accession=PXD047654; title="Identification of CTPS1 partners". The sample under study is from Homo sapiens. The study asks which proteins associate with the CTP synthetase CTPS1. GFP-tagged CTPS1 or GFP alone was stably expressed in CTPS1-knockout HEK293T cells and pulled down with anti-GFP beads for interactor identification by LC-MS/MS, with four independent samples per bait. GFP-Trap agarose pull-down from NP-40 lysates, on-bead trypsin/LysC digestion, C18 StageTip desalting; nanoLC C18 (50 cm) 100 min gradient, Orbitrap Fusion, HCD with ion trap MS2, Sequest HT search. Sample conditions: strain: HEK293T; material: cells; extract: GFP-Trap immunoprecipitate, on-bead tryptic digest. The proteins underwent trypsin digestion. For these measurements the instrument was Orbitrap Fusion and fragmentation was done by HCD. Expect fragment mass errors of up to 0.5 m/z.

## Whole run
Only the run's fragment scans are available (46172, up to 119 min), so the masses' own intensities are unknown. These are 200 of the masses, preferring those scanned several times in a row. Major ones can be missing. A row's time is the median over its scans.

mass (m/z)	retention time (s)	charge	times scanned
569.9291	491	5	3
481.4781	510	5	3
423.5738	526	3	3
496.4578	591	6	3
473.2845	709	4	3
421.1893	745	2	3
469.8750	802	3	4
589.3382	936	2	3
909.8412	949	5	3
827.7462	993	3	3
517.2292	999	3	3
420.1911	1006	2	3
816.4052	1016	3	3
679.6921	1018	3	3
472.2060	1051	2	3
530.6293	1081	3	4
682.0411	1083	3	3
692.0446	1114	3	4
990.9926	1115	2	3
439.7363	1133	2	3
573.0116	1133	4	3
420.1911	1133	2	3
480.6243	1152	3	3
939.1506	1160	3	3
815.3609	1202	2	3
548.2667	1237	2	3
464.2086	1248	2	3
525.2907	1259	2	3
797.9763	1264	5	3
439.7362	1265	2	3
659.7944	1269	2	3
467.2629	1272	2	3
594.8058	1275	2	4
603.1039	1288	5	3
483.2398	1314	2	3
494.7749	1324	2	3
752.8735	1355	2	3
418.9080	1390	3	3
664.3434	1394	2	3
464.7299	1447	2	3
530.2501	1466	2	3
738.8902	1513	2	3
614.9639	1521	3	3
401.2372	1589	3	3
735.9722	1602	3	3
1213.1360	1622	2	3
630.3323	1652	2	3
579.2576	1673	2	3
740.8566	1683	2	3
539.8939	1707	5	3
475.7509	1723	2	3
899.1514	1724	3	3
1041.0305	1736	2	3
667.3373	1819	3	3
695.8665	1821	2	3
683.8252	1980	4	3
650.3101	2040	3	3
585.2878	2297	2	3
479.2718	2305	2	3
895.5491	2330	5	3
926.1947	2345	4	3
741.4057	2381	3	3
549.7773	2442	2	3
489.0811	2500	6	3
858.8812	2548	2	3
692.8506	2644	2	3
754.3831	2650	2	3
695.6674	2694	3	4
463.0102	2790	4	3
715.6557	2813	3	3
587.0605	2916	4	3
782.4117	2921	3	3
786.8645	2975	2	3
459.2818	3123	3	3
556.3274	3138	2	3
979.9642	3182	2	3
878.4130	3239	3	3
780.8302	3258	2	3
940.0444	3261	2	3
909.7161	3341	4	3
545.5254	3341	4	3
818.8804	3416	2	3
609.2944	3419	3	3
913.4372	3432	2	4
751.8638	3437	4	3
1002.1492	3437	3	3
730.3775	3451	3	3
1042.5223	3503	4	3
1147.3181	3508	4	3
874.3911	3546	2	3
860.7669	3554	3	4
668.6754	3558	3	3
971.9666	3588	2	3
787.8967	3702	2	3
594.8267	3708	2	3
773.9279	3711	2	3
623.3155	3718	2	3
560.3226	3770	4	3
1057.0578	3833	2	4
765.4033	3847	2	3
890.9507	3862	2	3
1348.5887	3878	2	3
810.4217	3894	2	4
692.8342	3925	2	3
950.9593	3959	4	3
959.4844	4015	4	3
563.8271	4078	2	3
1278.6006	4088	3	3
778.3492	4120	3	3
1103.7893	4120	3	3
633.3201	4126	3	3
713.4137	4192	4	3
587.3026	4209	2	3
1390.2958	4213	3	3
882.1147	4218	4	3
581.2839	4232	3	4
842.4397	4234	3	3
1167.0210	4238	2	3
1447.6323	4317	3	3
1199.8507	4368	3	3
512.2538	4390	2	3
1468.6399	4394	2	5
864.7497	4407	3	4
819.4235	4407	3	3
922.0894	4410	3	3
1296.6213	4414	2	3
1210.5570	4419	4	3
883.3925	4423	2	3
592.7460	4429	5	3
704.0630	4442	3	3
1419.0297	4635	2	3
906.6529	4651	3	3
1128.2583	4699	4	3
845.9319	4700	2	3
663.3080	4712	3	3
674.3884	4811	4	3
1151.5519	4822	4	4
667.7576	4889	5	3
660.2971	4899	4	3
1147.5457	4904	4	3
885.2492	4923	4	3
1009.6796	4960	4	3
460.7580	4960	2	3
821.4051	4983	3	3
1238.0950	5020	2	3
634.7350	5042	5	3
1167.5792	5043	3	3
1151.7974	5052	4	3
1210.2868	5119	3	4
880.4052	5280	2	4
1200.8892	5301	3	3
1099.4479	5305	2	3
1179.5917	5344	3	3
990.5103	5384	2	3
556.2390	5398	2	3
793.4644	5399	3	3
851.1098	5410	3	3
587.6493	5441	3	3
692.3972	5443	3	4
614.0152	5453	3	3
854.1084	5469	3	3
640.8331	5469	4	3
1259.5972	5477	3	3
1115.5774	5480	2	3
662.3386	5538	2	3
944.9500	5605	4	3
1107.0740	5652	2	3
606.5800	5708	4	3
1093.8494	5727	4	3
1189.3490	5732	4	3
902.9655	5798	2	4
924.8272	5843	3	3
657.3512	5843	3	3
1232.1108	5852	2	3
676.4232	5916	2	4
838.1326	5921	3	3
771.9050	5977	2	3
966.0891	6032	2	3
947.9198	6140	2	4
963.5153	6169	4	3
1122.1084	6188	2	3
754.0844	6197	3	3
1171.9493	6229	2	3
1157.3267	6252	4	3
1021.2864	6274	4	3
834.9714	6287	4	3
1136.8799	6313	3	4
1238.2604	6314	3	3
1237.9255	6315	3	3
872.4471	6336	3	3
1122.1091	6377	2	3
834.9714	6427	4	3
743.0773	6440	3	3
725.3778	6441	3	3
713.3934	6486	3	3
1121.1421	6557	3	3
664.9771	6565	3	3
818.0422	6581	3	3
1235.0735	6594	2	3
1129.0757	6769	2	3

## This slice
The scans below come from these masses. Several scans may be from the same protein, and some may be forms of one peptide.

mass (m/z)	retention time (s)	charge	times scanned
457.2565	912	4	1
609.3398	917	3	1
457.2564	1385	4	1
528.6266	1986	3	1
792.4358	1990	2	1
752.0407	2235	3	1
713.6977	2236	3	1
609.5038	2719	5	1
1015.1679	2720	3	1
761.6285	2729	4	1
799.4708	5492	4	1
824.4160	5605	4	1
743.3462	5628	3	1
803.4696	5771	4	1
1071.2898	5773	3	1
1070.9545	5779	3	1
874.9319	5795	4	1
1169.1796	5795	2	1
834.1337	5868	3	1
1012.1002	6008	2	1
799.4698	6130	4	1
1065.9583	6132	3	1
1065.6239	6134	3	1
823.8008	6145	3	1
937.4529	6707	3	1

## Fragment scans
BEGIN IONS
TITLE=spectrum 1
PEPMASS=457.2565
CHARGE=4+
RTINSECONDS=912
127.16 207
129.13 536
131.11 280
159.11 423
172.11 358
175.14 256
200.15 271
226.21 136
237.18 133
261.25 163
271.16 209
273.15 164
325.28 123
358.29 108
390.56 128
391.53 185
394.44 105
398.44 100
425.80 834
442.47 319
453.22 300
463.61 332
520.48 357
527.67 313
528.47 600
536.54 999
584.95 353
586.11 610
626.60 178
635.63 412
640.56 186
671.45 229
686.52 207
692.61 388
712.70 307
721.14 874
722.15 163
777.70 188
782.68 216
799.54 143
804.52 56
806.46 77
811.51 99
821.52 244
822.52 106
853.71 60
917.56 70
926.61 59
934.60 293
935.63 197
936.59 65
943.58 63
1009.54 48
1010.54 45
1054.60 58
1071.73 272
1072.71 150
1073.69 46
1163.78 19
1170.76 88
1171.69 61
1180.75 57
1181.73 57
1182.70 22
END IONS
Peptide matches:
  TGNLGNVVHIERFKNK - very high
Protein: Ribosomal protein eL22-like (RPL22L1, Q6P5R6)
Assignments: 261.25 is y2, 821.52 is y6, 934.60 is y7, 1071.73 is y8, 1170.76 is y9, 586.11 is y9^2, 635.63 is y10^2, 721.14 is y12^2, 777.70 is y13^2, 159.11 is b2, 273.15 is b3, 129.13 is y1-18, 804.52 is y6-17, 917.56 is y7-17, 1054.60 is y8-17, 626.60 is y10-18^2, 131.11 is a2 or y2^2, 358.29 is a4 or y8^3, 536.54 is y8^2 or y4, 692.61 is y11^2 or y5, 453.22 is parent-18^4, 822.52 is y6 13C, 935.63 is y7 13C, 1072.71 is y8 13C, 1171.69 is y9 13C

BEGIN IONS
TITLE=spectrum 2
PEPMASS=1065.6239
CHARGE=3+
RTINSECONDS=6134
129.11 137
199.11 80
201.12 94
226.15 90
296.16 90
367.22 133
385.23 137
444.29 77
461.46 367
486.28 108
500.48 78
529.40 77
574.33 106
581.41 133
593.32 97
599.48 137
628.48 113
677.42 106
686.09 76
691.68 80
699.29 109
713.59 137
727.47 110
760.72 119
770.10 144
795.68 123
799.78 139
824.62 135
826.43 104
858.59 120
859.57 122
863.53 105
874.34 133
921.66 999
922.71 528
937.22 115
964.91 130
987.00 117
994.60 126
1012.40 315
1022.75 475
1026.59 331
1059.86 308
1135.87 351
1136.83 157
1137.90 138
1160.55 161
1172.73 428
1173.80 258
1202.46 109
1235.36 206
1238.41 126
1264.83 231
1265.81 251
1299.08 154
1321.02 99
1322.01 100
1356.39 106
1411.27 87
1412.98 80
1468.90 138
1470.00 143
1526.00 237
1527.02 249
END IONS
Peptide matches:
  VTLATLKMSVQPTVSLGGFEITPPVVLRLK - very high
Protein: Nucleophosmin (NPM1, P06748)
Assignments: 529.40 is y4, 628.48 is y5, 824.62 is y7, 921.66 is y8, 461.46 is y8^2, 1022.75 is y9, 1135.87 is y10, 1264.83 is y11, 1526.00 is y14, 863.53 is y16^2, 1012.40 is y19^2, 1299.08 is y24^2, 201.12 is b2, 385.23 is b4, 486.28 is b5, 599.48 is b6, 858.59 is b8, 1172.73 is b11, 686.09 is b13^2, 1470.00 is b14, 129.11 is y1-18, 367.22 is b4-18, 581.41 is b6-18, 1026.59 is b10-18, 770.10 is b15-18^2, 727.47 is b7 or y6, 1059.86 is parent-18^3, 922.71 is y8 13C, 1136.83 is y10 13C, 1173.80 is b11 13C, 1527.02 is y14 13C

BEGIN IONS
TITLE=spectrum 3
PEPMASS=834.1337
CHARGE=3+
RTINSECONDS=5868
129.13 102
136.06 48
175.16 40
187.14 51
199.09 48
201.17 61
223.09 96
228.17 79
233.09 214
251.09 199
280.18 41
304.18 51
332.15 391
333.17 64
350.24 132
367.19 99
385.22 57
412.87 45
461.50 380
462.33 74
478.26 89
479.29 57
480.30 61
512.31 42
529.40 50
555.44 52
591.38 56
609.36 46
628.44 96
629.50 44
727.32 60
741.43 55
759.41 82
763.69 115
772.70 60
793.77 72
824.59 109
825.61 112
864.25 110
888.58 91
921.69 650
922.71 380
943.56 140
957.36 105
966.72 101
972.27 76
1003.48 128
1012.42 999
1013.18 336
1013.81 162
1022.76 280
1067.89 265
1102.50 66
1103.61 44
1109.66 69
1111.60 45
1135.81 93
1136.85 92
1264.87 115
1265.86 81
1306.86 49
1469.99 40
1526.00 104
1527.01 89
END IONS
Relative to scan 2, this peptide measures about 694.47 Da lighter. The peaks in common include that scan's y7, y8, y8^2, y9, y10, y11, y14 and y19^2. Shifted by that mass: scan 2's b11 to 478.26 (b4 here).
Peptide matches:
  M(+31.99)SVQPTVSLGGFEITPPVVLRLK - high
Protein: Nucleophosmin (NPM1, P06748)
Assignments: 529.40 is y4, 628.44 is y5, 824.59 is y7, 412.87 is y7^2, 921.69 is y8, 461.50 is y8^2, 1022.76 is y9, 1135.81 is y10, 1264.87 is y11, 1526.00 is y14, 763.69 is y14^2, 1012.42 is y19^2, 251.09 is b2, 350.24 is b3, 478.26 is b4, 129.13 is y1-18, 233.09 is b2-18, 332.15 is b3-18, 136.06 is a1, 223.09 is a2, 629.50 is y5 13C, 922.71 is y8 13C, 1265.86 is y11 13C, 1527.01 is y14 13C

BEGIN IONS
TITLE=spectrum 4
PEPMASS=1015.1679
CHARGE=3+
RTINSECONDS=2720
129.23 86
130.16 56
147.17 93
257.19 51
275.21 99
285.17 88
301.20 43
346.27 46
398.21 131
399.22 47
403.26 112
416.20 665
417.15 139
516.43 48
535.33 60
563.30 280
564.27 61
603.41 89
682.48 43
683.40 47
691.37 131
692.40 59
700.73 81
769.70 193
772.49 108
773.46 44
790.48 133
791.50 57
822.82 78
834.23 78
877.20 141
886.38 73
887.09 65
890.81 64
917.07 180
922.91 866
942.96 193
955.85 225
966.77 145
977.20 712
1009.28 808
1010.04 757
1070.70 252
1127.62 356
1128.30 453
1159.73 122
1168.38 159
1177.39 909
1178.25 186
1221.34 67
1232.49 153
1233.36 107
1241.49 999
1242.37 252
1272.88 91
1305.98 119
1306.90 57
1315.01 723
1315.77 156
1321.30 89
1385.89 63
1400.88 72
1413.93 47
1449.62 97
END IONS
Peptide matches:
  DYHFKVDNDENEHQLSLRTVSLGAGAK - very high
Protein: Nucleophosmin (NPM1, P06748)
Assignments: 147.17 is y1, 275.21 is y3, 346.27 is y4, 403.26 is y5, 516.43 is y6, 603.41 is y7, 1159.73 is y12, 1272.88 is y13, 1400.88 is y14, 700.73 is y14^2, 769.70 is y15^2, 834.23 is y16^2, 955.85 is y18^2, 1127.62 is y21^2, 1177.39 is y22^2, 1241.49 is y23^2, 1315.01 is y24^2, 922.91 is y25^3, 977.20 is y26^3, 416.20 is b3, 563.30 is b4, 691.37 is b5, 790.48 is b6, 886.38 is b14^2, 1221.34 is b20^2, 1321.30 is b22^2, 1413.93 is b25^2, 1449.62 is b26^2, 966.77 is b26^3, 129.23 is y1-18, 257.19 is y3-18, 1168.38 is y22-18^2, 1305.98 is y24-18^2, 398.21 is b3-18, 772.49 is b6-18, 535.33 is a4, 877.20 is y24^3 or b14-18^2, 942.96 is b15^2 or b25^3, 1009.28 is parent-18^3, 399.22 is b3-18 13C, 417.15 is b3 13C, 564.27 is b4 13C, 692.40 is b5 13C, 791.50 is b6 13C

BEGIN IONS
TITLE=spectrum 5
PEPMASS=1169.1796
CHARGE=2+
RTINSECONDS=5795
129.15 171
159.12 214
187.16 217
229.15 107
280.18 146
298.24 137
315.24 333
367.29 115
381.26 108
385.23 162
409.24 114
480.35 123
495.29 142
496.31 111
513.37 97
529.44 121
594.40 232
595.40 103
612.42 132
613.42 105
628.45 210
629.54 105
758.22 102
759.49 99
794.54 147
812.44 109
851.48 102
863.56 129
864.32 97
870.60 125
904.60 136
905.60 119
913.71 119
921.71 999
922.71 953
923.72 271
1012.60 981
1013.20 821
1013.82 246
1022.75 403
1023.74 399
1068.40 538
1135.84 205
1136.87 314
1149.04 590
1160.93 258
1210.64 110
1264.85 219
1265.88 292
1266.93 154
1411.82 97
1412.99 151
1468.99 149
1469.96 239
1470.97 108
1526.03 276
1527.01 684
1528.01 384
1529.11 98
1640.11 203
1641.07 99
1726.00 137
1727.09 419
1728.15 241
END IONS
Relative to scan 2, this peptide measures about 857.51 Da lighter. The peaks in common include that scan's y5, y8, y9, y10, y11, y14, y16^2 and y19^2. Moved by the same mass: scan 2's b11 to 315.24 (b3 here), b14 to 612.42 (b6 here).
Peptide matches:
  SVQPTVSLGGFEITPPVVLRLK - very high
Protein: Nucleophosmin (NPM1, P06748)
Assignments: 529.44 is y4, 628.45 is y5, 921.71 is y8, 1022.75 is y9, 1135.84 is y10, 1264.85 is y11, 1411.82 is y12, 1468.99 is y13, 1526.03 is y14, 1726.00 is y16, 863.56 is y16^2, 1012.60 is y19^2, 187.16 is b2, 315.24 is b3, 513.37 is b5, 612.42 is b6, 812.44 is b8, 129.15 is y1-18, 298.24 is b3-17, 495.29 is b5-18, 594.40 is b6-18, 794.54 is b8-18, 851.48 is b9-18, 159.12 is a2, 629.54 is y5 13C

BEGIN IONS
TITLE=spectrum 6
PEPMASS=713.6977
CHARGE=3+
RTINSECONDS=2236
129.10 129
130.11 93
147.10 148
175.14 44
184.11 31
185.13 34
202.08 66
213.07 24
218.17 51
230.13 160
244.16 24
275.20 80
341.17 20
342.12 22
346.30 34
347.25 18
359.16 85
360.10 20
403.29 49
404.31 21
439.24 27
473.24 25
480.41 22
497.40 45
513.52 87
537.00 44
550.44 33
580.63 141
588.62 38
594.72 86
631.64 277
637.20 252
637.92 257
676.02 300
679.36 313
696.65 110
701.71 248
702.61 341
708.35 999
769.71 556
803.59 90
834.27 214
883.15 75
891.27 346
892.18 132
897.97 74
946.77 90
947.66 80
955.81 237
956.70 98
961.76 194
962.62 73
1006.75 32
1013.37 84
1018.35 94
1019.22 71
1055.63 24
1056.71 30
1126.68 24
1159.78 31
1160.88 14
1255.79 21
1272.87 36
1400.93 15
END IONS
Against scan 4, this peptide measures about 904.41 Da lighter. Recurring here: scan 4's y4, y5, y12, y13, y14, y15^2, y16^2 and y18^2. Moved by the same mass, divided by the ion's charge: that scan's b25^2 to 961.76 (b18^2 here), y26^3 to 676.02 (y19^3 here).
Peptide matches:
  NDENEHQLSLRTVSLGAGAK - very high
Protein: Nucleophosmin (NPM1, P06748)
Assignments: 147.10 is y1, 218.17 is y2, 275.20 is y3, 346.30 is y4, 403.29 is y5, 702.61 is y8, 803.59 is y9, 480.41 is y10^2, 537.00 is y11^2, 1159.78 is y12, 580.63 is y12^2, 1272.87 is y13, 637.20 is y13^2, 1400.93 is y14, 769.71 is y15^2, 834.27 is y16^2, 891.27 is y17^2, 594.72 is y17^3, 955.81 is y18^2, 1013.37 is y19^2, 676.02 is y19^3, 230.13 is b2, 359.16 is b3, 473.24 is b4, 961.76 is b18^2, 129.10 is y1-18, 1055.63 is y11-17, 1255.79 is y13-17, 946.77 is y18-18^2, 213.07 is b2-17, 341.17 is b3-18, 342.12 is b3-17, 360.10 is b3 13C, 1160.88 is y12 13C

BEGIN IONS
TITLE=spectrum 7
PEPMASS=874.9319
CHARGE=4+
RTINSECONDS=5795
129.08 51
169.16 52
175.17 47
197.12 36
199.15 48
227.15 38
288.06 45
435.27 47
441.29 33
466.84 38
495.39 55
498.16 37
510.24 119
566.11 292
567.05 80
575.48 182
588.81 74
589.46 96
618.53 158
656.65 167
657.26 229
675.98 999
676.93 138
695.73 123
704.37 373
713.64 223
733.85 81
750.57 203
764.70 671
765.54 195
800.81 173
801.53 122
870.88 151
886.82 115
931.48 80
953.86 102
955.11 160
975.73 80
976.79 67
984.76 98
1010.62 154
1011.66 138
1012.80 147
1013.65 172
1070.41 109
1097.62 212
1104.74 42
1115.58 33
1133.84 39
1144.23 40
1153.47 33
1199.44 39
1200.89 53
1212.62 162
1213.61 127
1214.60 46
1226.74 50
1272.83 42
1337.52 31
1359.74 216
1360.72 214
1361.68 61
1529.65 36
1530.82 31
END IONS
Peptide matches:
  RSTWRFNLDLTHPVEDGIFDSGNFEQFLR - very high
Protein: Ribosomal protein eL22-like (RPL22L1, Q6P5R6)
Assignments: 175.17 is y1, 435.27 is y3, 1010.62 is y8, 1097.62 is y9, 1212.62 is y10, 1359.74 is y11, 1529.65 is y13, 1104.74 is y19^2, 588.81 is b9^2, 764.70 is b12^2, 575.48 is b14^3, 618.53 is b15^3, 984.76 is b16^2, 675.98 is b17^3, 713.64 is b18^3, 1200.89 is b20^2, 800.81 is b20^3, 227.15 is b2-17, 975.73 is b16-18^2, 129.08 is a1, 870.88 is parent-18^4, 1213.61 is y10 13C, 1360.72 is y11 13C, 1530.82 is y13 13C

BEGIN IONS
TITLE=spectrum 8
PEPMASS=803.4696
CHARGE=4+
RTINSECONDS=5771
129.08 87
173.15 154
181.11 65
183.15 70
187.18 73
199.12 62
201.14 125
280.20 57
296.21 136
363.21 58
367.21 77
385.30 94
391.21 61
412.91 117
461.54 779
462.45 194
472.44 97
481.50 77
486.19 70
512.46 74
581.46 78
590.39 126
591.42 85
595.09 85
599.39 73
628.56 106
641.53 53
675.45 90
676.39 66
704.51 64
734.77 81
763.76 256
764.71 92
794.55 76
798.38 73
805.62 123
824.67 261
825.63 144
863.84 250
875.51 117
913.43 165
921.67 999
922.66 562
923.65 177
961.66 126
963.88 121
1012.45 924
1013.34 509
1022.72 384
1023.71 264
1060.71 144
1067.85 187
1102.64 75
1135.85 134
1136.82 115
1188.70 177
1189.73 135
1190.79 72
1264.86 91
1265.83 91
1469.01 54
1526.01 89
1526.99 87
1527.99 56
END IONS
Relative to scan 2, this peptide measures about 16.00 Da heavier. The peaks in common include that scan's y8, y8^2, y9, y10, y11, y14, y16^2 and y19^2. Moved by the same mass: that scan's b11 to 1188.70.
Peptide matches:
  VTLATLKM(+15.99)SVQPTVSLGGFEITPPVVLRLK - very high
Protein: Nucleophosmin (NPM1, P06748)
Assignments: 628.56 is y5, 824.67 is y7, 412.91 is y7^2, 921.67 is y8, 461.54 is y8^2, 1022.72 is y9, 1135.85 is y10, 1264.86 is y11, 1469.01 is y13, 1526.01 is y14, 763.76 is y14^2, 863.84 is y16^2, 913.43 is y17^2, 963.88 is y18^2, 1012.45 is y19^2, 675.45 is y19^3, 201.14 is b2, 385.30 is b4, 599.39 is b6, 961.66 is b9, 481.50 is b9^2, 1060.71 is b10, 1188.70 is b11, 595.09 is b11^2, 129.08 is y1-18, 512.46 is y4-17, 183.15 is b2-18, 296.21 is b3-18, 367.21 is b4-18, 581.46 is b6-18, 173.15 is a2, 825.63 is y7 13C, 922.66 is y8 13C, 1023.71 is y9 13C, 1136.82 is y10 13C, 1189.73 is b11 13C, 1265.83 is y11 13C, 1526.99 is y14 13C

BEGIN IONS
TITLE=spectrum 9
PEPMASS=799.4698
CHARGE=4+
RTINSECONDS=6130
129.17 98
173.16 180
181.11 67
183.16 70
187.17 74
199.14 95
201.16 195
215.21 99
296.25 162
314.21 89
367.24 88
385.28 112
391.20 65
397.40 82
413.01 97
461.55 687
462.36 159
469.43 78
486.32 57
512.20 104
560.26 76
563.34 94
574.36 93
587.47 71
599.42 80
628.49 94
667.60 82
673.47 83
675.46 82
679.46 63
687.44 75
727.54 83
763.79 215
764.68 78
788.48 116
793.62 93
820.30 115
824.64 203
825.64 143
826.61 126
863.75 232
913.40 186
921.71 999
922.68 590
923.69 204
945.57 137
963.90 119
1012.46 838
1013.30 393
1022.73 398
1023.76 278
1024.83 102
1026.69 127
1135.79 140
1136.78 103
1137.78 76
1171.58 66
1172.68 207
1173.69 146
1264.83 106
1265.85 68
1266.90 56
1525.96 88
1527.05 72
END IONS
The same neutral mass as scan 2, at another charge and at about the same time. Recurring here: that scan's y8, y8^2, y9, y10, y11, y14, y16^2 and y19^2.
Peptide matches:
  VTLATLKMSVQPTVSLGGFEITPPVVLRLK - very high
Protein: Nucleophosmin (NPM1, P06748)
Assignments: 628.49 is y5, 824.64 is y7, 413.01 is y7^2, 921.71 is y8, 461.55 is y8^2, 1022.73 is y9, 1135.79 is y10, 1264.83 is y11, 1525.96 is y14, 763.79 is y14^2, 820.30 is y15^2, 863.75 is y16^2, 913.40 is y17^2, 963.90 is y18^2, 1012.46 is y19^2, 675.46 is y19^3, 201.16 is b2, 314.21 is b3, 385.28 is b4, 486.32 is b5, 599.42 is b6, 945.57 is b9, 1172.68 is b11, 129.17 is y1-18, 183.16 is b2-18, 296.25 is b3-18, 367.24 is b4-18, 173.16 is a2, 727.54 is y6 or b7, 1026.69 is b10-18 or y29-18^3, 922.68 is y8 13C, 1023.76 is y9 13C, 1136.78 is y10 13C, 1173.69 is b11 13C, 1265.85 is y11 13C, 1527.05 is y14 13C

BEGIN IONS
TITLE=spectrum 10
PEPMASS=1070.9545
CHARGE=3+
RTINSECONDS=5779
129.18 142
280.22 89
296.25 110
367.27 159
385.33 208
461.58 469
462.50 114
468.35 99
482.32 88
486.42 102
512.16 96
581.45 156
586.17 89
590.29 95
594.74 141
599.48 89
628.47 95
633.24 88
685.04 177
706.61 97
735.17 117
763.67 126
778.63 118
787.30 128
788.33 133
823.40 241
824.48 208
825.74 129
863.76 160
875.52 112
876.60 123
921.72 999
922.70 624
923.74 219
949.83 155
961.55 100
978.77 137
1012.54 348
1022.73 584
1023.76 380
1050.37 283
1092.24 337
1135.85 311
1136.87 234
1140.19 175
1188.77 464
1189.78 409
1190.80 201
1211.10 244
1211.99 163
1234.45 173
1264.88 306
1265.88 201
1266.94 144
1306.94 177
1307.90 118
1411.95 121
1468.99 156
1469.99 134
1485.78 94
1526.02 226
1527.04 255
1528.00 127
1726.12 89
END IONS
Same neutral mass as scan 8, in a different charge state and at about the same time. The peaks in common include scan 8's y9, y10, y11, y13, y14, y14^2, y16^2 and y19^2.
Peptide matches:
  VTLATLKM(+15.99)SVQPTVSLGGFEITPPVVLRLK - very high
Protein: Nucleophosmin (NPM1, P06748)
Assignments: 628.47 is y5, 921.72 is y8, 461.58 is y8^2, 1022.73 is y9, 512.16 is y9^2, 1135.85 is y10, 1264.88 is y11, 633.24 is y11^2, 1411.95 is y12, 706.61 is y12^2, 1468.99 is y13, 735.17 is y13^2, 1526.02 is y14, 763.67 is y14^2, 1726.12 is y16, 863.76 is y16^2, 1012.54 is y19^2, 1306.94 is y24^2, 385.33 is b4, 486.42 is b5, 599.48 is b6, 961.55 is b9, 1188.77 is b11, 1485.78 is b14, 787.30 is b15^2, 129.18 is y1-18, 296.25 is b3-18, 367.27 is b4-18, 468.35 is b5-18, 581.45 is b6-18, 922.70 is y8 13C, 1023.76 is y9 13C, 1136.87 is y10 13C, 1189.78 is b11 13C, 1265.88 is y11 13C, 1469.99 is y13 13C, 1527.04 is y14 13C

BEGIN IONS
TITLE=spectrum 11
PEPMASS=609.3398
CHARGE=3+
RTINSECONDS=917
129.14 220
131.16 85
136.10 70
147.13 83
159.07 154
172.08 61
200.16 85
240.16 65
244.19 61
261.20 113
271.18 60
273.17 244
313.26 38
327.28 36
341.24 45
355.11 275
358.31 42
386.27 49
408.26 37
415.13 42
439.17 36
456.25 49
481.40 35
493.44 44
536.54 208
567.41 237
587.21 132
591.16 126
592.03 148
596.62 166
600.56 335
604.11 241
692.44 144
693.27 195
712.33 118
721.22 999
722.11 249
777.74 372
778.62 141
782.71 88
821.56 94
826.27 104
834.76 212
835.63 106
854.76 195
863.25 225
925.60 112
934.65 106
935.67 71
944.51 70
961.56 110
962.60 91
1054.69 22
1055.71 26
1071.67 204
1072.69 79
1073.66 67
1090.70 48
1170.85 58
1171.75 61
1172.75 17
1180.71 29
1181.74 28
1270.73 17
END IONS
Same neutral mass as scan 1, at another charge and at about the same time. The peaks in common include that scan's b3, y2, y6, y7, y8, y9, y12^2 and y13^2.
Peptide matches:
  TGNLGNVVHIERFKNK - very high
Protein: Ribosomal protein eL22-like (RPL22L1, Q6P5R6)
Assignments: 147.13 is y1, 261.20 is y2, 692.44 is y5, 821.56 is y6, 934.65 is y7, 1071.67 is y8, 536.54 is y8^2, 1170.85 is y9, 721.22 is y12^2, 777.74 is y13^2, 834.76 is y14^2, 863.25 is y15^2, 159.07 is b2, 273.17 is b3, 386.27 is b4, 129.14 is y1-18, 244.19 is y2-17, 1054.69 is y8-17, 131.16 is a2 or y2^2, 935.67 is y7 13C, 1072.69 is y8 13C

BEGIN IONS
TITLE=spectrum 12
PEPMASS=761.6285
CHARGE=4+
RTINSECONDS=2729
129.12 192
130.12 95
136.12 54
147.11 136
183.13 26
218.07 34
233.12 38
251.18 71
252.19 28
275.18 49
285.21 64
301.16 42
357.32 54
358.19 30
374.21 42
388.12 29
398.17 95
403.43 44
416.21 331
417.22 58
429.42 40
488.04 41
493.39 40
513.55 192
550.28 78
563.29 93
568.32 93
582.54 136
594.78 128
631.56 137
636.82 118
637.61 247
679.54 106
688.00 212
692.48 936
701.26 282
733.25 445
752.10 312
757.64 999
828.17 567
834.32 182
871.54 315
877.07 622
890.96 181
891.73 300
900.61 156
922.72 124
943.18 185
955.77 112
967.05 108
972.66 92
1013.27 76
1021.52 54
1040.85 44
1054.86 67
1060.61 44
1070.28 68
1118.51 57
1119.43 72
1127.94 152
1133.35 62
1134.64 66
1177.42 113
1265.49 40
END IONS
Same neutral mass as scan 4, at another charge and at about the same time. Shared peaks include scan 4's y1, y3, y5, y16^2, y18^2, y21^2, y22^2 and y25^3.
Peptide matches:
  DYHFKVDNDENEHQLSLRTVSLGAGAK - very high
Protein: Nucleophosmin (NPM1, P06748)
Assignments: 147.11 is y1, 218.07 is y2, 275.18 is y3, 403.43 is y5, 636.82 is y13^2, 701.26 is y14^2, 513.55 is y15^3, 834.32 is y16^2, 890.96 is y17^2, 955.77 is y18^2, 1013.27 is y19^2, 1070.28 is y20^2, 1127.94 is y21^2, 752.10 is y21^3, 1177.42 is y22^2, 828.17 is y23^3, 877.07 is y24^3, 922.72 is y25^3, 416.21 is b3, 563.29 is b4, 1134.64 is b9, 129.12 is y1-18, 1118.51 is y21-18^2, 398.17 is b3-18, 251.18 is a2, 388.12 is a3, 943.18 is b15^2 or b25^3, 136.12 is Y immonium, 417.22 is b3 13C

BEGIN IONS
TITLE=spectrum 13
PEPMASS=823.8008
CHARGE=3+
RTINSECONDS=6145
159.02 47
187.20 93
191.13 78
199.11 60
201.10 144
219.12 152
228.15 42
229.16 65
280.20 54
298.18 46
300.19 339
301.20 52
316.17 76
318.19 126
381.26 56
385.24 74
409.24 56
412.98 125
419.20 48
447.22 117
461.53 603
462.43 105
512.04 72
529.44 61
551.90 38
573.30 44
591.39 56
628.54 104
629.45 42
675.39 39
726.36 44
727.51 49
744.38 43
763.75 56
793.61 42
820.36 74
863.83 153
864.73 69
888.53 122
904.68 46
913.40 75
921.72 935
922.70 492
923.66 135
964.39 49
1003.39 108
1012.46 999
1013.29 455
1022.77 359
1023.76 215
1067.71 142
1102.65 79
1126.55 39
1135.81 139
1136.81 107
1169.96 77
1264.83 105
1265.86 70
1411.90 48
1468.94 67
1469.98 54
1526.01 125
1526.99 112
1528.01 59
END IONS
Relative to scan 3, this peptide measures about 31.00 Da lighter. Recurring here: that scan's y7^2, y8^2, y9, y10, y11, y14, y14^2 and y19^2. Moved by the same mass: scan 3's b4 to 447.22.
Peptide matches:
  MSVQ(+0.98)PTVSLGGFEITPPVVLRLK - high
  MSVQPTVSLGGFEITPPVVLRLK isolated at M+1 - very low
Protein: Nucleophosmin (NPM1, P06748)
Assignments, assuming the first: 529.44 is y4, 628.54 is y5, 727.51 is y6, 412.98 is y7^2, 461.53 is y8^2, 1022.77 is y9, 512.04 is y9^2, 1135.81 is y10, 1264.83 is y11, 1411.90 is y12, 1468.94 is y13, 1526.01 is y14, 763.75 is y14^2, 863.83 is y16^2, 1012.46 is y19^2, 1169.96 is y22^2, 219.12 is b2, 318.19 is b3, 447.22 is b4, 744.38 is b7, 1003.39 is y19-18^2, 1067.71 is y20-18^2, 201.10 is b2-18, 300.19 is b3-18, 726.36 is b7-18, 191.13 is a2, 419.20 is a4, 921.72 is y8 or b18^2, 629.45 is y5 13C, 1023.76 is y9 13C, 1136.81 is y10 13C, 1265.86 is y11 13C, 1469.98 is y13 13C, 1526.99 is y14 13C

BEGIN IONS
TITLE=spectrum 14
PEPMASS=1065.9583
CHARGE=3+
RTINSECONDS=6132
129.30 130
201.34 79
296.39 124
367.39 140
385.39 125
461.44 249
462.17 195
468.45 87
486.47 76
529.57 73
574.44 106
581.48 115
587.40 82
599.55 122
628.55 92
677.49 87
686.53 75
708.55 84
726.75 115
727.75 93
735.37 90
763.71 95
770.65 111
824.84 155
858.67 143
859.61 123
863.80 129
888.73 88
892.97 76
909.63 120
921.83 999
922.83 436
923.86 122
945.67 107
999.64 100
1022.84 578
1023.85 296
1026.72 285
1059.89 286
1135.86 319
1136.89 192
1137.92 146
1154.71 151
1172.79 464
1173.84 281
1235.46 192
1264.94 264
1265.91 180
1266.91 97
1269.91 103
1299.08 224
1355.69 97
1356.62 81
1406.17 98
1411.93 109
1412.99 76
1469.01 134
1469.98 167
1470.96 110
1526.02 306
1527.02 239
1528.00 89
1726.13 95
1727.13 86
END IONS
Peptide matches:
  VTLATLKMSVQPTVSLGGFEITPPVVLRLK isolated at M+1 - high
  VTLATLKMSVQ(+0.98)PTVSLGGFEITPPVVLRLK - very low
Protein: Nucleophosmin (NPM1, P06748)
Assignments, assuming the first: 529.57 is y4, 628.55 is y5, 824.84 is y7, 921.83 is y8, 461.44 is y8^2, 1022.84 is y9, 1135.86 is y10, 1264.94 is y11, 1411.93 is y12, 1469.01 is y13, 1526.02 is y14, 763.71 is y14^2, 1726.13 is y16, 863.80 is y16^2, 1299.08 is y24^2, 1355.69 is y25^2, 1406.17 is y26^2, 201.34 is b2, 385.39 is b4, 486.47 is b5, 599.55 is b6, 858.67 is b8, 945.67 is b9, 1172.79 is b11, 1269.91 is b12, 1469.98 is b14, 892.97 is b18^2, 129.30 is y1-18, 296.39 is b3-18, 367.39 is b4-18, 468.45 is b5-18, 581.48 is b6-18, 1026.72 is b10-18, 1154.71 is b11-18, 735.37 is y13^2 or b14^2, 1059.89 is parent-18^3, 922.83 is y8 13C, 1023.85 is y9 13C, 1136.89 is y10 13C, 1173.84 is b11 13C, 1265.91 is y11 13C, 1412.99 is y12 13C, 1470.96 is b14 13C, 1527.02 is y14 13C

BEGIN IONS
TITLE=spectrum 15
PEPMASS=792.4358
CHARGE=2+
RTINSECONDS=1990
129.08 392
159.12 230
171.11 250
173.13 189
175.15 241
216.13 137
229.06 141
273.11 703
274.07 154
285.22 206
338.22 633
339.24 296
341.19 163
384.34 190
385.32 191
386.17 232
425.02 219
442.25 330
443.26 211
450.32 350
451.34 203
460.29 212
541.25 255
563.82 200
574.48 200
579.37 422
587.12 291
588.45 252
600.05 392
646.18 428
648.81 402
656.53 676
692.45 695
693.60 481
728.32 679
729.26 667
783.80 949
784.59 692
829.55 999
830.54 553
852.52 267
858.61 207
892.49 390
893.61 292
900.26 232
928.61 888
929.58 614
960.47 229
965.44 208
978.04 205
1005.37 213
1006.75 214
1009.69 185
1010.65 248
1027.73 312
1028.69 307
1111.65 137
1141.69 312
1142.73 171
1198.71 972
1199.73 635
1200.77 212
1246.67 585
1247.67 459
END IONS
Against scan 1, the neutral mass is about 242.14 Da lighter. Shared peaks include that scan's b2 and b3. Shifted by that mass, divided by the ion's charge: that scan's y6 to 579.37 (y4 here), y7 to 692.45 (y5 here), y8 to 829.55 (y6 here), y9 to 928.61 (y7 here), y12^2 to 600.05 (y10^2 here).
Peptide matches:
  TGNLGNVVHIERFK - very high
Protein: Ribosomal protein eL22-like (RPL22L1, Q6P5R6)
Assignments: 450.32 is y3, 579.37 is y4, 692.45 is y5, 829.55 is y6, 928.61 is y7, 1027.73 is y8, 1141.69 is y9, 1198.71 is y10, 600.05 is y10^2, 656.53 is y11^2, 159.12 is b2, 273.11 is b3, 386.17 is b4, 443.26 is b5, 892.49 is b9, 129.08 is y1-18, 1009.69 is y8-18, 1010.65 is y8-17, 783.80 is parent-18^2, 830.54 is y6 13C, 929.58 is y7 13C, 1142.73 is y9 13C, 1199.73 is y10 13C

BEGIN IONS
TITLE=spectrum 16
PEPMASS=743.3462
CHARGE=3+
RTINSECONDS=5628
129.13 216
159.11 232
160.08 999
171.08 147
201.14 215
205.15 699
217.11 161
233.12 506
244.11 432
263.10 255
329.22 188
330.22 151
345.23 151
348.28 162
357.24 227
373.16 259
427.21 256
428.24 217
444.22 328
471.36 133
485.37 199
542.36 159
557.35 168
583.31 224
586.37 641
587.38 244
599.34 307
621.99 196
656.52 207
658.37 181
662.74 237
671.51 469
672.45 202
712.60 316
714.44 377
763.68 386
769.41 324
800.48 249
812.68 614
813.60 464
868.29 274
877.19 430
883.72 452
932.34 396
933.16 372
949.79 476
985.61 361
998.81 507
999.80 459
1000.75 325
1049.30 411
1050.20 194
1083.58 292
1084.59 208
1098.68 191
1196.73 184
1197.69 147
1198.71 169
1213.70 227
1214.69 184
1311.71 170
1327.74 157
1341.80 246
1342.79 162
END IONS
Peptide matches:
  MTDQEAIQDLWQWRKS(+79.97)L - very high
Protein: Nucleophosmin (NPM1, P06748)
Assignments: 427.21 is y3, 583.31 is y4, 769.41 is y5, 1083.58 is y7, 1196.73 is y8, 1311.71 is y9, 656.52 is y9^2, 812.68 is y12^2, 877.19 is y13^2, 998.81 is y15^2, 233.12 is b2, 348.28 is b3, 201.14 is y2-98, 329.22 is y3-98, 485.37 is y4-98, 985.61 is y7-98, 1098.68 is y8-98, 1213.70 is y9-98, 1341.80 is y10-98, 763.68 is y12-98^2, 949.79 is y15-98^2, 658.37 is b6-18, 205.15 is a2, 542.36 is y7^2 or y12^3, 671.51 is y5-98 or y10-98^2, 1049.30 is y16^2 or b16^2, 159.11 is W immonium, 1084.59 is y7 13C, 1197.69 is y8 13C, 1214.69 is y9-98 13C, 1342.79 is y10-98 13C

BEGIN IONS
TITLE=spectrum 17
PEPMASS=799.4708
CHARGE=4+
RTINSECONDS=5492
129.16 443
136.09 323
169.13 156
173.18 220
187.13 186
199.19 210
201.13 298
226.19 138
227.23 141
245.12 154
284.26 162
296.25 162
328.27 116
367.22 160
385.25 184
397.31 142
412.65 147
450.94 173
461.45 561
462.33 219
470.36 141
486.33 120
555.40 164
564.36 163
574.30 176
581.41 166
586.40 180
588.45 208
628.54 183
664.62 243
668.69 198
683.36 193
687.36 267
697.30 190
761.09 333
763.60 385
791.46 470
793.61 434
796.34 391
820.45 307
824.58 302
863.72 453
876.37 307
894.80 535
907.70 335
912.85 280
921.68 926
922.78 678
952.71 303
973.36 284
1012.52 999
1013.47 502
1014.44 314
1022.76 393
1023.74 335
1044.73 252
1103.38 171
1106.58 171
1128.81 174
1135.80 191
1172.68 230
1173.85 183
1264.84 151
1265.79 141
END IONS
Same precursor as scan 9, but 11 min earlier. The peaks in common include that scan's y8^2, y9, y10, y11, y14^2, y15^2, y16^2 and y19^2.
Peptide matches:
  VTLATLKMSVQPTVSLGGFEITPPVVLRLK - very high
Protein: Nucleophosmin (NPM1, P06748)
Assignments: 628.54 is y5, 824.58 is y7, 921.68 is y8, 461.45 is y8^2, 1022.76 is y9, 1135.80 is y10, 1264.84 is y11, 763.60 is y14^2, 820.45 is y15^2, 863.72 is y16^2, 1012.52 is y19^2, 201.13 is b2, 385.25 is b4, 486.33 is b5, 1044.73 is b10, 1172.68 is b11, 129.16 is y1-18, 296.25 is b3-18, 367.22 is b4-18, 581.41 is b6-18, 1128.81 is b22-18^2, 173.18 is a2, 922.78 is y8 13C, 1173.85 is b11 13C, 1265.79 is y11 13C

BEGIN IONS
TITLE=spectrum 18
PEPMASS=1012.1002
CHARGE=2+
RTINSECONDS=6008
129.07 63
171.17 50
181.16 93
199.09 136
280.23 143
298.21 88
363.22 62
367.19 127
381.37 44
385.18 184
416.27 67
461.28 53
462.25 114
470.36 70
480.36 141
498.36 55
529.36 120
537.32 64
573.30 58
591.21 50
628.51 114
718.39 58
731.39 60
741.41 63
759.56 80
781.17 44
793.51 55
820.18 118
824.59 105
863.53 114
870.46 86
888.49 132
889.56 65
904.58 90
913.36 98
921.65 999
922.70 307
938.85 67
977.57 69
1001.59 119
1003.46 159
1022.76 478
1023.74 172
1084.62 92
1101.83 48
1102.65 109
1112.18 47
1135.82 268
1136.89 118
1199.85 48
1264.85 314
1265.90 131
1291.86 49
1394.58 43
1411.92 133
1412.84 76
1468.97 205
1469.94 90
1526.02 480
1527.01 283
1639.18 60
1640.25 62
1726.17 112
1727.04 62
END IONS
Relative to scan 5, the neutral mass is about 314.16 Da lighter. Shared peaks include that scan's y9, y10, y11, y12, y13, y14, y16 and y16^2. Shifted by that mass: scan 5's b5 to 199.09 (b2 here), b6 to 298.21 (b3 here), b8 to 498.36 (b5 here).
Peptide matches:
  PTVSLGGFEITPPVVLRLK - very high
Protein: Nucleophosmin (NPM1, P06748)
Assignments: 416.27 is y3, 529.36 is y4, 628.51 is y5, 824.59 is y7, 921.65 is y8, 1022.76 is y9, 1135.82 is y10, 1264.85 is y11, 1411.92 is y12, 1468.97 is y13, 1526.02 is y14, 1639.18 is y15, 820.18 is y15^2, 1726.17 is y16, 863.53 is y16^2, 913.36 is y17^2, 199.09 is b2, 298.21 is b3, 385.18 is b4, 498.36 is b5, 759.56 is b8, 888.49 is b9, 1001.59 is b10, 1102.65 is b11, 1199.85 is b12, 129.07 is y1-18, 181.16 is b2-18, 280.23 is b3-18, 367.19 is b4-18, 480.36 is b5-18, 537.32 is b6-18, 741.41 is b8-18, 870.46 is b9-18, 1084.62 is b11-18, 171.17 is a2, 470.36 is a5, 731.39 is a8, 1003.46 is parent-18^2, 889.56 is b9 13C, 922.70 is y8 13C, 1023.74 is y9 13C, 1136.89 is y10 13C, 1265.90 is y11 13C, 1412.84 is y12 13C, 1469.94 is y13 13C, 1527.01 is y14 13C, 1640.25 is y15 13C, 1727.04 is y16 13C

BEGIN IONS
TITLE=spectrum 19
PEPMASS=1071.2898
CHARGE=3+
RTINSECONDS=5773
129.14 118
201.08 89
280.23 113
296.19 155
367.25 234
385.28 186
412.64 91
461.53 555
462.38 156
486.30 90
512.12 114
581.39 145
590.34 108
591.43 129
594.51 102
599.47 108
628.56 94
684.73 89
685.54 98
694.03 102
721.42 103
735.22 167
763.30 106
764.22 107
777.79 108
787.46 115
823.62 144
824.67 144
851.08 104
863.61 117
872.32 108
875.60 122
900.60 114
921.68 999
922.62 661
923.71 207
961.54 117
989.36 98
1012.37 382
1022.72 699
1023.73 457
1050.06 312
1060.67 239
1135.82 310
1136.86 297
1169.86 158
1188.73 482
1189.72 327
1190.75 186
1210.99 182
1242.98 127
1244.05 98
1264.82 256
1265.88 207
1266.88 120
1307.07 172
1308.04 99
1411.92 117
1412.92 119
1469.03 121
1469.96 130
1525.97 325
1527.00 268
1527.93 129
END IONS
Peptide matches:
  VTLATLKM(+15.99)SVQPTVSLGGFEITPPVVLRLK isolated at M+1 - very high
Protein: Nucleophosmin (NPM1, P06748)
Assignments: 628.56 is y5, 824.67 is y7, 921.68 is y8, 461.53 is y8^2, 1022.72 is y9, 512.12 is y9^2, 1135.82 is y10, 1264.82 is y11, 1411.92 is y12, 1469.03 is y13, 735.22 is y13^2, 1525.97 is y14, 1012.37 is y19^2, 1307.07 is y24^2, 201.08 is b2, 385.28 is b4, 486.30 is b5, 599.47 is b6, 961.54 is b9, 1060.67 is b10, 1188.73 is b11, 694.03 is b13^2, 872.32 is b17^2, 900.60 is b18^2, 129.14 is y1-18, 296.19 is b3-18, 367.25 is b4-18, 581.39 is b6-18, 1242.98 is y23^2 or b24^2, 922.62 is y8 13C, 1023.73 is y9 13C, 1189.72 is b11 13C, 1265.88 is y11 13C, 1412.92 is y12 13C, 1469.96 is y13 13C, 1527.00 is y14 13C

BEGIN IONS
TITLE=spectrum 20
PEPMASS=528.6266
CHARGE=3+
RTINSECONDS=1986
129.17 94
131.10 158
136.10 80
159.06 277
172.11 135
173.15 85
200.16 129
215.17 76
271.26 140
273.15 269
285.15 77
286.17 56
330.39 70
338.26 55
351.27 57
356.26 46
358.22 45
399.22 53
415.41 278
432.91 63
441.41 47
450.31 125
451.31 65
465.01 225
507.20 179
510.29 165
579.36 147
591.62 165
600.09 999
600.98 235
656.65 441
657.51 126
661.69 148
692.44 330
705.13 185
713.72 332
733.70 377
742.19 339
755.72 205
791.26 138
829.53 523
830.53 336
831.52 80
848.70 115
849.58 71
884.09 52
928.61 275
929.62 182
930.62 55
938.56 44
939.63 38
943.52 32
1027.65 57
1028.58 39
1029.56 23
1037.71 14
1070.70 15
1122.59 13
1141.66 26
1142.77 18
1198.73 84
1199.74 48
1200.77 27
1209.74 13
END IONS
The same neutral mass as scan 15, at another charge and at about the same time. Recurring here: scan 15's y5, y6, y7, y8, y9, y10, y10^2 and y11^2.
Peptide matches:
  TGNLGNVVHIERFK - very high
Protein: Ribosomal protein eL22-like (RPL22L1, Q6P5R6)
Assignments: 450.31 is y3, 579.36 is y4, 692.44 is y5, 829.53 is y6, 415.41 is y6^2, 928.61 is y7, 465.01 is y7^2, 1027.65 is y8, 1141.66 is y9, 1198.73 is y10, 600.09 is y10^2, 656.65 is y11^2, 713.72 is y12^2, 742.19 is y13^2, 159.06 is b2, 273.15 is b3, 129.17 is y1-18, 131.10 is a2, 358.22 is a4, 830.53 is y6 13C, 929.62 is y7 13C, 1028.58 is y8 13C, 1142.77 is y9 13C, 1199.74 is y10 13C

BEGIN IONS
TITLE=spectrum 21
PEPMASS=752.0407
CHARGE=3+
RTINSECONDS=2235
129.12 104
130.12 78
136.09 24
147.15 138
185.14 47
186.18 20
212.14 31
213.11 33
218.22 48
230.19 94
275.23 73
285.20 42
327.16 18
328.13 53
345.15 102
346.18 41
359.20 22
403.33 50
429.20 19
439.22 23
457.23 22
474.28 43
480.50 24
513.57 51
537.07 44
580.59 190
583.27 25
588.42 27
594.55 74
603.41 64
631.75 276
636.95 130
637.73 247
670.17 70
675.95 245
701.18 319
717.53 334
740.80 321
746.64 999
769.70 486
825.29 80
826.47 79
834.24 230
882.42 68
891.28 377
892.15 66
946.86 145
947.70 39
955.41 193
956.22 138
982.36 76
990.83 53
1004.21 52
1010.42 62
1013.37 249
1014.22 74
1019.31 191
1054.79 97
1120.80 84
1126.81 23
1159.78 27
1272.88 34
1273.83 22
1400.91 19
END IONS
Relative to scan 6, this peptide measures about 115.03 Da heavier. Shared peaks include that scan's y13^2, y14, y15^2, y16^2, y17^2, y17^3, y19^2 and y19^3. Shifted by that mass, divided by the ion's charge: that scan's b2 to 345.15 (b3 here), b3 to 474.28 (b4 here), b18^2 to 1019.31 (b19^2 here).
Peptide matches:
  DNDENEHQLSLRTVSLGAGAK - very high
Protein: Nucleophosmin (NPM1, P06748)
Assignments: 147.15 is y1, 218.22 is y2, 275.23 is y3, 403.33 is y5, 603.41 is y7, 480.50 is y10^2, 537.07 is y11^2, 1159.78 is y12, 1272.88 is y13, 636.95 is y13^2, 1400.91 is y14, 701.18 is y14^2, 769.70 is y15^2, 513.57 is y15^3, 834.24 is y16^2, 891.28 is y17^2, 594.55 is y17^3, 1013.37 is y19^2, 675.95 is y19^3, 230.19 is b2, 345.15 is b3, 474.28 is b4, 982.36 is b8, 990.83 is b18^2, 1019.31 is b19^2, 1054.79 is b20^2, 129.12 is y1-18, 825.29 is y16-18^2, 1004.21 is y19-18^2, 212.14 is b2-18, 213.11 is b2-17, 327.16 is b3-18, 457.23 is b4-17, 580.59 is y12^2 or b15^3, 717.53 is b12-18^2 or b6, 955.41 is b17^2 or y18^2, 1273.83 is y13 13C

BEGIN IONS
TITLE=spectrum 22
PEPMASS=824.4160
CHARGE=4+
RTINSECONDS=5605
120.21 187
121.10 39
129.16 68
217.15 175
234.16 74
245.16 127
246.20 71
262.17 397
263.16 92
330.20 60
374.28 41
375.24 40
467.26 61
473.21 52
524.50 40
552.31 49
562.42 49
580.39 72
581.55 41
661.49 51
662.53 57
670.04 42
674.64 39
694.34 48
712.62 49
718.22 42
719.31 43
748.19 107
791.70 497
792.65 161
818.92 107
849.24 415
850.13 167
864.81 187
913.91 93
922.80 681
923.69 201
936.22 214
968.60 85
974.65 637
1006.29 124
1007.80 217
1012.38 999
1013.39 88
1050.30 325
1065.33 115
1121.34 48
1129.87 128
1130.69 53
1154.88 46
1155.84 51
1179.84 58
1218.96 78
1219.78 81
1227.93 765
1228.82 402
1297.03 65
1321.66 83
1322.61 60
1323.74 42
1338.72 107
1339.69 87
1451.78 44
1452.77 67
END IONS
Peptide matches:
  FNLDLTHPVEDGIFDSGNFEQFLREKVK - very high
Protein: Ribosomal protein eL22-like (RPL22L1, Q6P5R6)
Assignments: 374.28 is y3, 330.20 is y5^2, 524.50 is y8^2, 662.53 is y10^2, 719.31 is y11^2, 748.19 is y12^2, 791.70 is y13^2, 849.24 is y14^2, 922.80 is y15^2, 1007.80 is y17^2, 1065.33 is y18^2, 1129.87 is y19^2, 1227.93 is y21^2, 818.92 is y21^3, 864.81 is y22^3, 936.22 is y24^3, 262.17 is b2, 1338.72 is b12, 670.04 is b12^2, 1451.78 is b13, 129.16 is y1-18, 245.16 is b2-17, 473.21 is b4-17, 1321.66 is b12-17, 234.16 is a2, 913.91 is y15-18^2 or y15-17^2, 974.65 is b25^3 or y25^3, 1050.30 is b27^3 or y27^3, 120.21 is F immonium, 1322.61 is b12-17 13C, 1339.69 is b12 13C

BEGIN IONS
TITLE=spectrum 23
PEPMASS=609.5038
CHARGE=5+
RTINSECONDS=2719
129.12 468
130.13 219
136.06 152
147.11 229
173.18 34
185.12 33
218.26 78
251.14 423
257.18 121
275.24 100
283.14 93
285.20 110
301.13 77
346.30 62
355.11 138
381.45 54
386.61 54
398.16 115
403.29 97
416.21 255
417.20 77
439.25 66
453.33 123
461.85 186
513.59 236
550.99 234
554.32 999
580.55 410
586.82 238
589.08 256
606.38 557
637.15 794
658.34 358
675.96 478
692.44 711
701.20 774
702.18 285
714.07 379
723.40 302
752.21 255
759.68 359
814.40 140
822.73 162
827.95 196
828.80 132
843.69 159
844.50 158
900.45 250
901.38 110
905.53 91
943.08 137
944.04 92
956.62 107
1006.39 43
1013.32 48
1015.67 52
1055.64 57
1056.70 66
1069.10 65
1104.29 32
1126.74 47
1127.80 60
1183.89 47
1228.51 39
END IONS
The same neutral mass as scan 4, in a different charge state and at about the same time. Recurring here: that scan's b3, y1, y3, y5, y14^2 and y21^2.
Peptide matches:
  DYHFKVDNDENEHQLSLRTVSLGAGAK - very high
Protein: Nucleophosmin (NPM1, P06748)
Assignments: 147.11 is y1, 218.26 is y2, 275.24 is y3, 403.29 is y5, 580.55 is y12^2, 637.15 is y13^2, 701.20 is y14^2, 513.59 is y15^3, 1013.32 is y19^2, 675.96 is y19^3, 714.07 is y20^3, 1127.80 is y21^2, 752.21 is y21^3, 827.95 is y23^3, 416.21 is b3, 905.53 is b7, 453.33 is b7^2, 822.73 is b13^2, 658.34 is b16^3, 843.69 is b21^3, 900.45 is b23^3, 129.12 is y1-18, 257.18 is y3-18, 1055.64 is y11-17, 398.16 is b3-18, 251.14 is a2, 943.08 is b15^2 or b25^3, 136.06 is Y immonium, 417.20 is b3 13C

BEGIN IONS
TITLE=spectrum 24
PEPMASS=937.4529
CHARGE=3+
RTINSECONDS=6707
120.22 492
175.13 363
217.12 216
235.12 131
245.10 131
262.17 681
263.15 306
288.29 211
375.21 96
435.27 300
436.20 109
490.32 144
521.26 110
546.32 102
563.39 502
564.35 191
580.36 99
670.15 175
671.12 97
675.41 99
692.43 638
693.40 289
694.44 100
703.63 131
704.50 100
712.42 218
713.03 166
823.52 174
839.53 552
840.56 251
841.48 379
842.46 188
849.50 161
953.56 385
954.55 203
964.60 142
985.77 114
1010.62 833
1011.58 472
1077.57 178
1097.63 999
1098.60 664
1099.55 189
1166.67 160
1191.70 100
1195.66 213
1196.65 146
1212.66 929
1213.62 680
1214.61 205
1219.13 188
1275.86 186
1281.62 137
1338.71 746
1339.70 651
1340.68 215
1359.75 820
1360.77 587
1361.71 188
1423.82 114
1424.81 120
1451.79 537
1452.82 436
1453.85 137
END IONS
Compared with scan 22, this peptide measures about 484.30 Da lighter. The peaks in common include scan 22's b2, b12, b12^2 and b13. Moved by the same mass, divided by the ion's charge: scan 22's y21^2 to 985.77 (y17^2 here).
Peptide matches:
  FNLDLTHPVEDGIFDSGNFEQFLR - very high
Protein: Ribosomal protein eL22-like (RPL22L1, Q6P5R6)
Assignments: 175.13 is y1, 288.29 is y2, 435.27 is y3, 563.39 is y4, 692.43 is y5, 839.53 is y6, 953.56 is y7, 1010.62 is y8, 1097.63 is y9, 1212.66 is y10, 1359.75 is y11, 985.77 is y17^2, 262.17 is b2, 375.21 is b3, 490.32 is b4, 841.48 is b7, 1166.67 is b10, 1281.62 is b11, 1338.71 is b12, 670.15 is b12^2, 1451.79 is b13, 546.32 is y4-17, 675.41 is y5-17, 1195.66 is y10-17, 245.10 is b2-17, 120.22 is F immonium, 436.20 is y3 13C, 564.35 is y4 13C, 693.40 is y5 13C, 840.56 is y6 13C, 842.46 is b7 13C, 954.55 is y7 13C, 1011.58 is y8 13C, 1098.60 is y9 13C, 1196.65 is y10-17 13C, 1213.62 is y10 13C, 1339.70 is b12 13C, 1360.77 is y11 13C, 1452.82 is b13 13C

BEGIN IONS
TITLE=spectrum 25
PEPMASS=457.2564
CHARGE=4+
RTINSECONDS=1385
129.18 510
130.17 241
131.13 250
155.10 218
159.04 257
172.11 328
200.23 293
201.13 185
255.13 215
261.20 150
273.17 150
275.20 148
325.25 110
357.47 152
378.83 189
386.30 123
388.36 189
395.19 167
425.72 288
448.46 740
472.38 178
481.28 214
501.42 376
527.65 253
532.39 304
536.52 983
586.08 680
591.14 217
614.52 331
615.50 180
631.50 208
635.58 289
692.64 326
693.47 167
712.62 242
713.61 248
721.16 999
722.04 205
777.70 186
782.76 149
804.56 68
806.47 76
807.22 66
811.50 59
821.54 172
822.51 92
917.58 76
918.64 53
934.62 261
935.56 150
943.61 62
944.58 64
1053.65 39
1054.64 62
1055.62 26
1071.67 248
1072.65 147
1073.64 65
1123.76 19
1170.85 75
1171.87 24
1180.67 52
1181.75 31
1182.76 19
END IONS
The same precursor as scan 1, but 8 min later. The peaks in common include that scan's y6, y7, y8, y9, y9^2, y10^2, y12^2 and y13^2.
Peptide matches:
  TGNLGNVVHIERFKNK - very high
Protein: Ribosomal protein eL22-like (RPL22L1, Q6P5R6)
Assignments: 261.20 is y2, 821.54 is y6, 934.62 is y7, 1071.67 is y8, 1170.85 is y9, 586.08 is y9^2, 635.58 is y10^2, 721.16 is y12^2, 481.28 is y12^3, 777.70 is y13^2, 159.04 is b2, 273.17 is b3, 386.30 is b4, 129.18 is y1-18, 804.56 is y6-17, 917.58 is y7-17, 1053.65 is y8-18, 1054.64 is y8-17, 255.13 is b3-18, 131.13 is a2 or y2^2, 536.52 is y4 or y8^2, 692.64 is y11^2 or y5, 822.51 is y6 13C, 918.64 is y7-17 13C, 935.56 is y7 13C, 1055.62 is y8-17 13C, 1072.65 is y8 13C, 1171.87 is y9 13C

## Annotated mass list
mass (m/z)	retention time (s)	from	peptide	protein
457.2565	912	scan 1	TGNLGNVVHIERFKNK	RPL22L1
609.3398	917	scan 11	TGNLGNVVHIERFKNK	RPL22L1
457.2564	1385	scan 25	TGNLGNVVHIERFKNK	RPL22L1
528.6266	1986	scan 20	TGNLGNVVHIERFK	RPL22L1
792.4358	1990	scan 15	TGNLGNVVHIERFK	RPL22L1
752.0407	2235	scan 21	DNDENEHQLSLRTVSLGAGAK	NPM1
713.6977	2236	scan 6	NDENEHQLSLRTVSLGAGAK	NPM1
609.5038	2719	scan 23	DYHFKVDNDENEHQLSLRTVSLGAGAK	NPM1
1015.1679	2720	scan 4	DYHFKVDNDENEHQLSLRTVSLGAGAK	NPM1
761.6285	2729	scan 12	DYHFKVDNDENEHQLSLRTVSLGAGAK	NPM1
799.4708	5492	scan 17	VTLATLKMSVQPTVSLGGFEITPPVVLRLK	NPM1
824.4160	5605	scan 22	FNLDLTHPVEDGIFDSGNFEQFLREKVK	RPL22L1
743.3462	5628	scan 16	MTDQEAIQDLWQWRKS(+79.97)L	NPM1
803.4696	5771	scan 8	VTLATLKM(+15.99)SVQPTVSLGGFEITPPVVLRLK	NPM1
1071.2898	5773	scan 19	VTLATLKM(+15.99)SVQPTVSLGGFEITPPVVLRLK isolated at M+1	NPM1
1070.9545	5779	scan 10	VTLATLKM(+15.99)SVQPTVSLGGFEITPPVVLRLK	NPM1
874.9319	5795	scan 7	RSTWRFNLDLTHPVEDGIFDSGNFEQFLR	RPL22L1
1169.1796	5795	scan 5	SVQPTVSLGGFEITPPVVLRLK	NPM1
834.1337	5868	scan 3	M(+31.99)SVQPTVSLGGFEITPPVVLRLK	NPM1
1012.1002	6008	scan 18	PTVSLGGFEITPPVVLRLK	NPM1
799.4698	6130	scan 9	VTLATLKMSVQPTVSLGGFEITPPVVLRLK	NPM1
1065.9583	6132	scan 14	VTLATLKMSVQPTVSLGGFEITPPVVLRLK isolated at M+1	NPM1
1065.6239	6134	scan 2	VTLATLKMSVQPTVSLGGFEITPPVVLRLK	NPM1
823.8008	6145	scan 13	MSVQ(+0.98)PTVSLGGFEITPPVVLRLK	NPM1
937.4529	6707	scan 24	FNLDLTHPVEDGIFDSGNFEQFLR	RPL22L1

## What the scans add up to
- Scans 1, 7, 11, 15, 20, 22, 24 and 25: 5 peptides of Ribosomal protein eL22-like (RPL22L1, Q6P5R6). These scans cover residues 11-43 and 48-63 of its 122 residues.
- Scans 2, 3, 4, 5, 6, 8, 9, 10, 12, 13, 14, 16, 17, 18, 19, 21 and 23: 8 peptides of Nucleophosmin (NPM1, P06748). These scans cover residues 28-54, 74-103 and 278-294 of its 294 residues.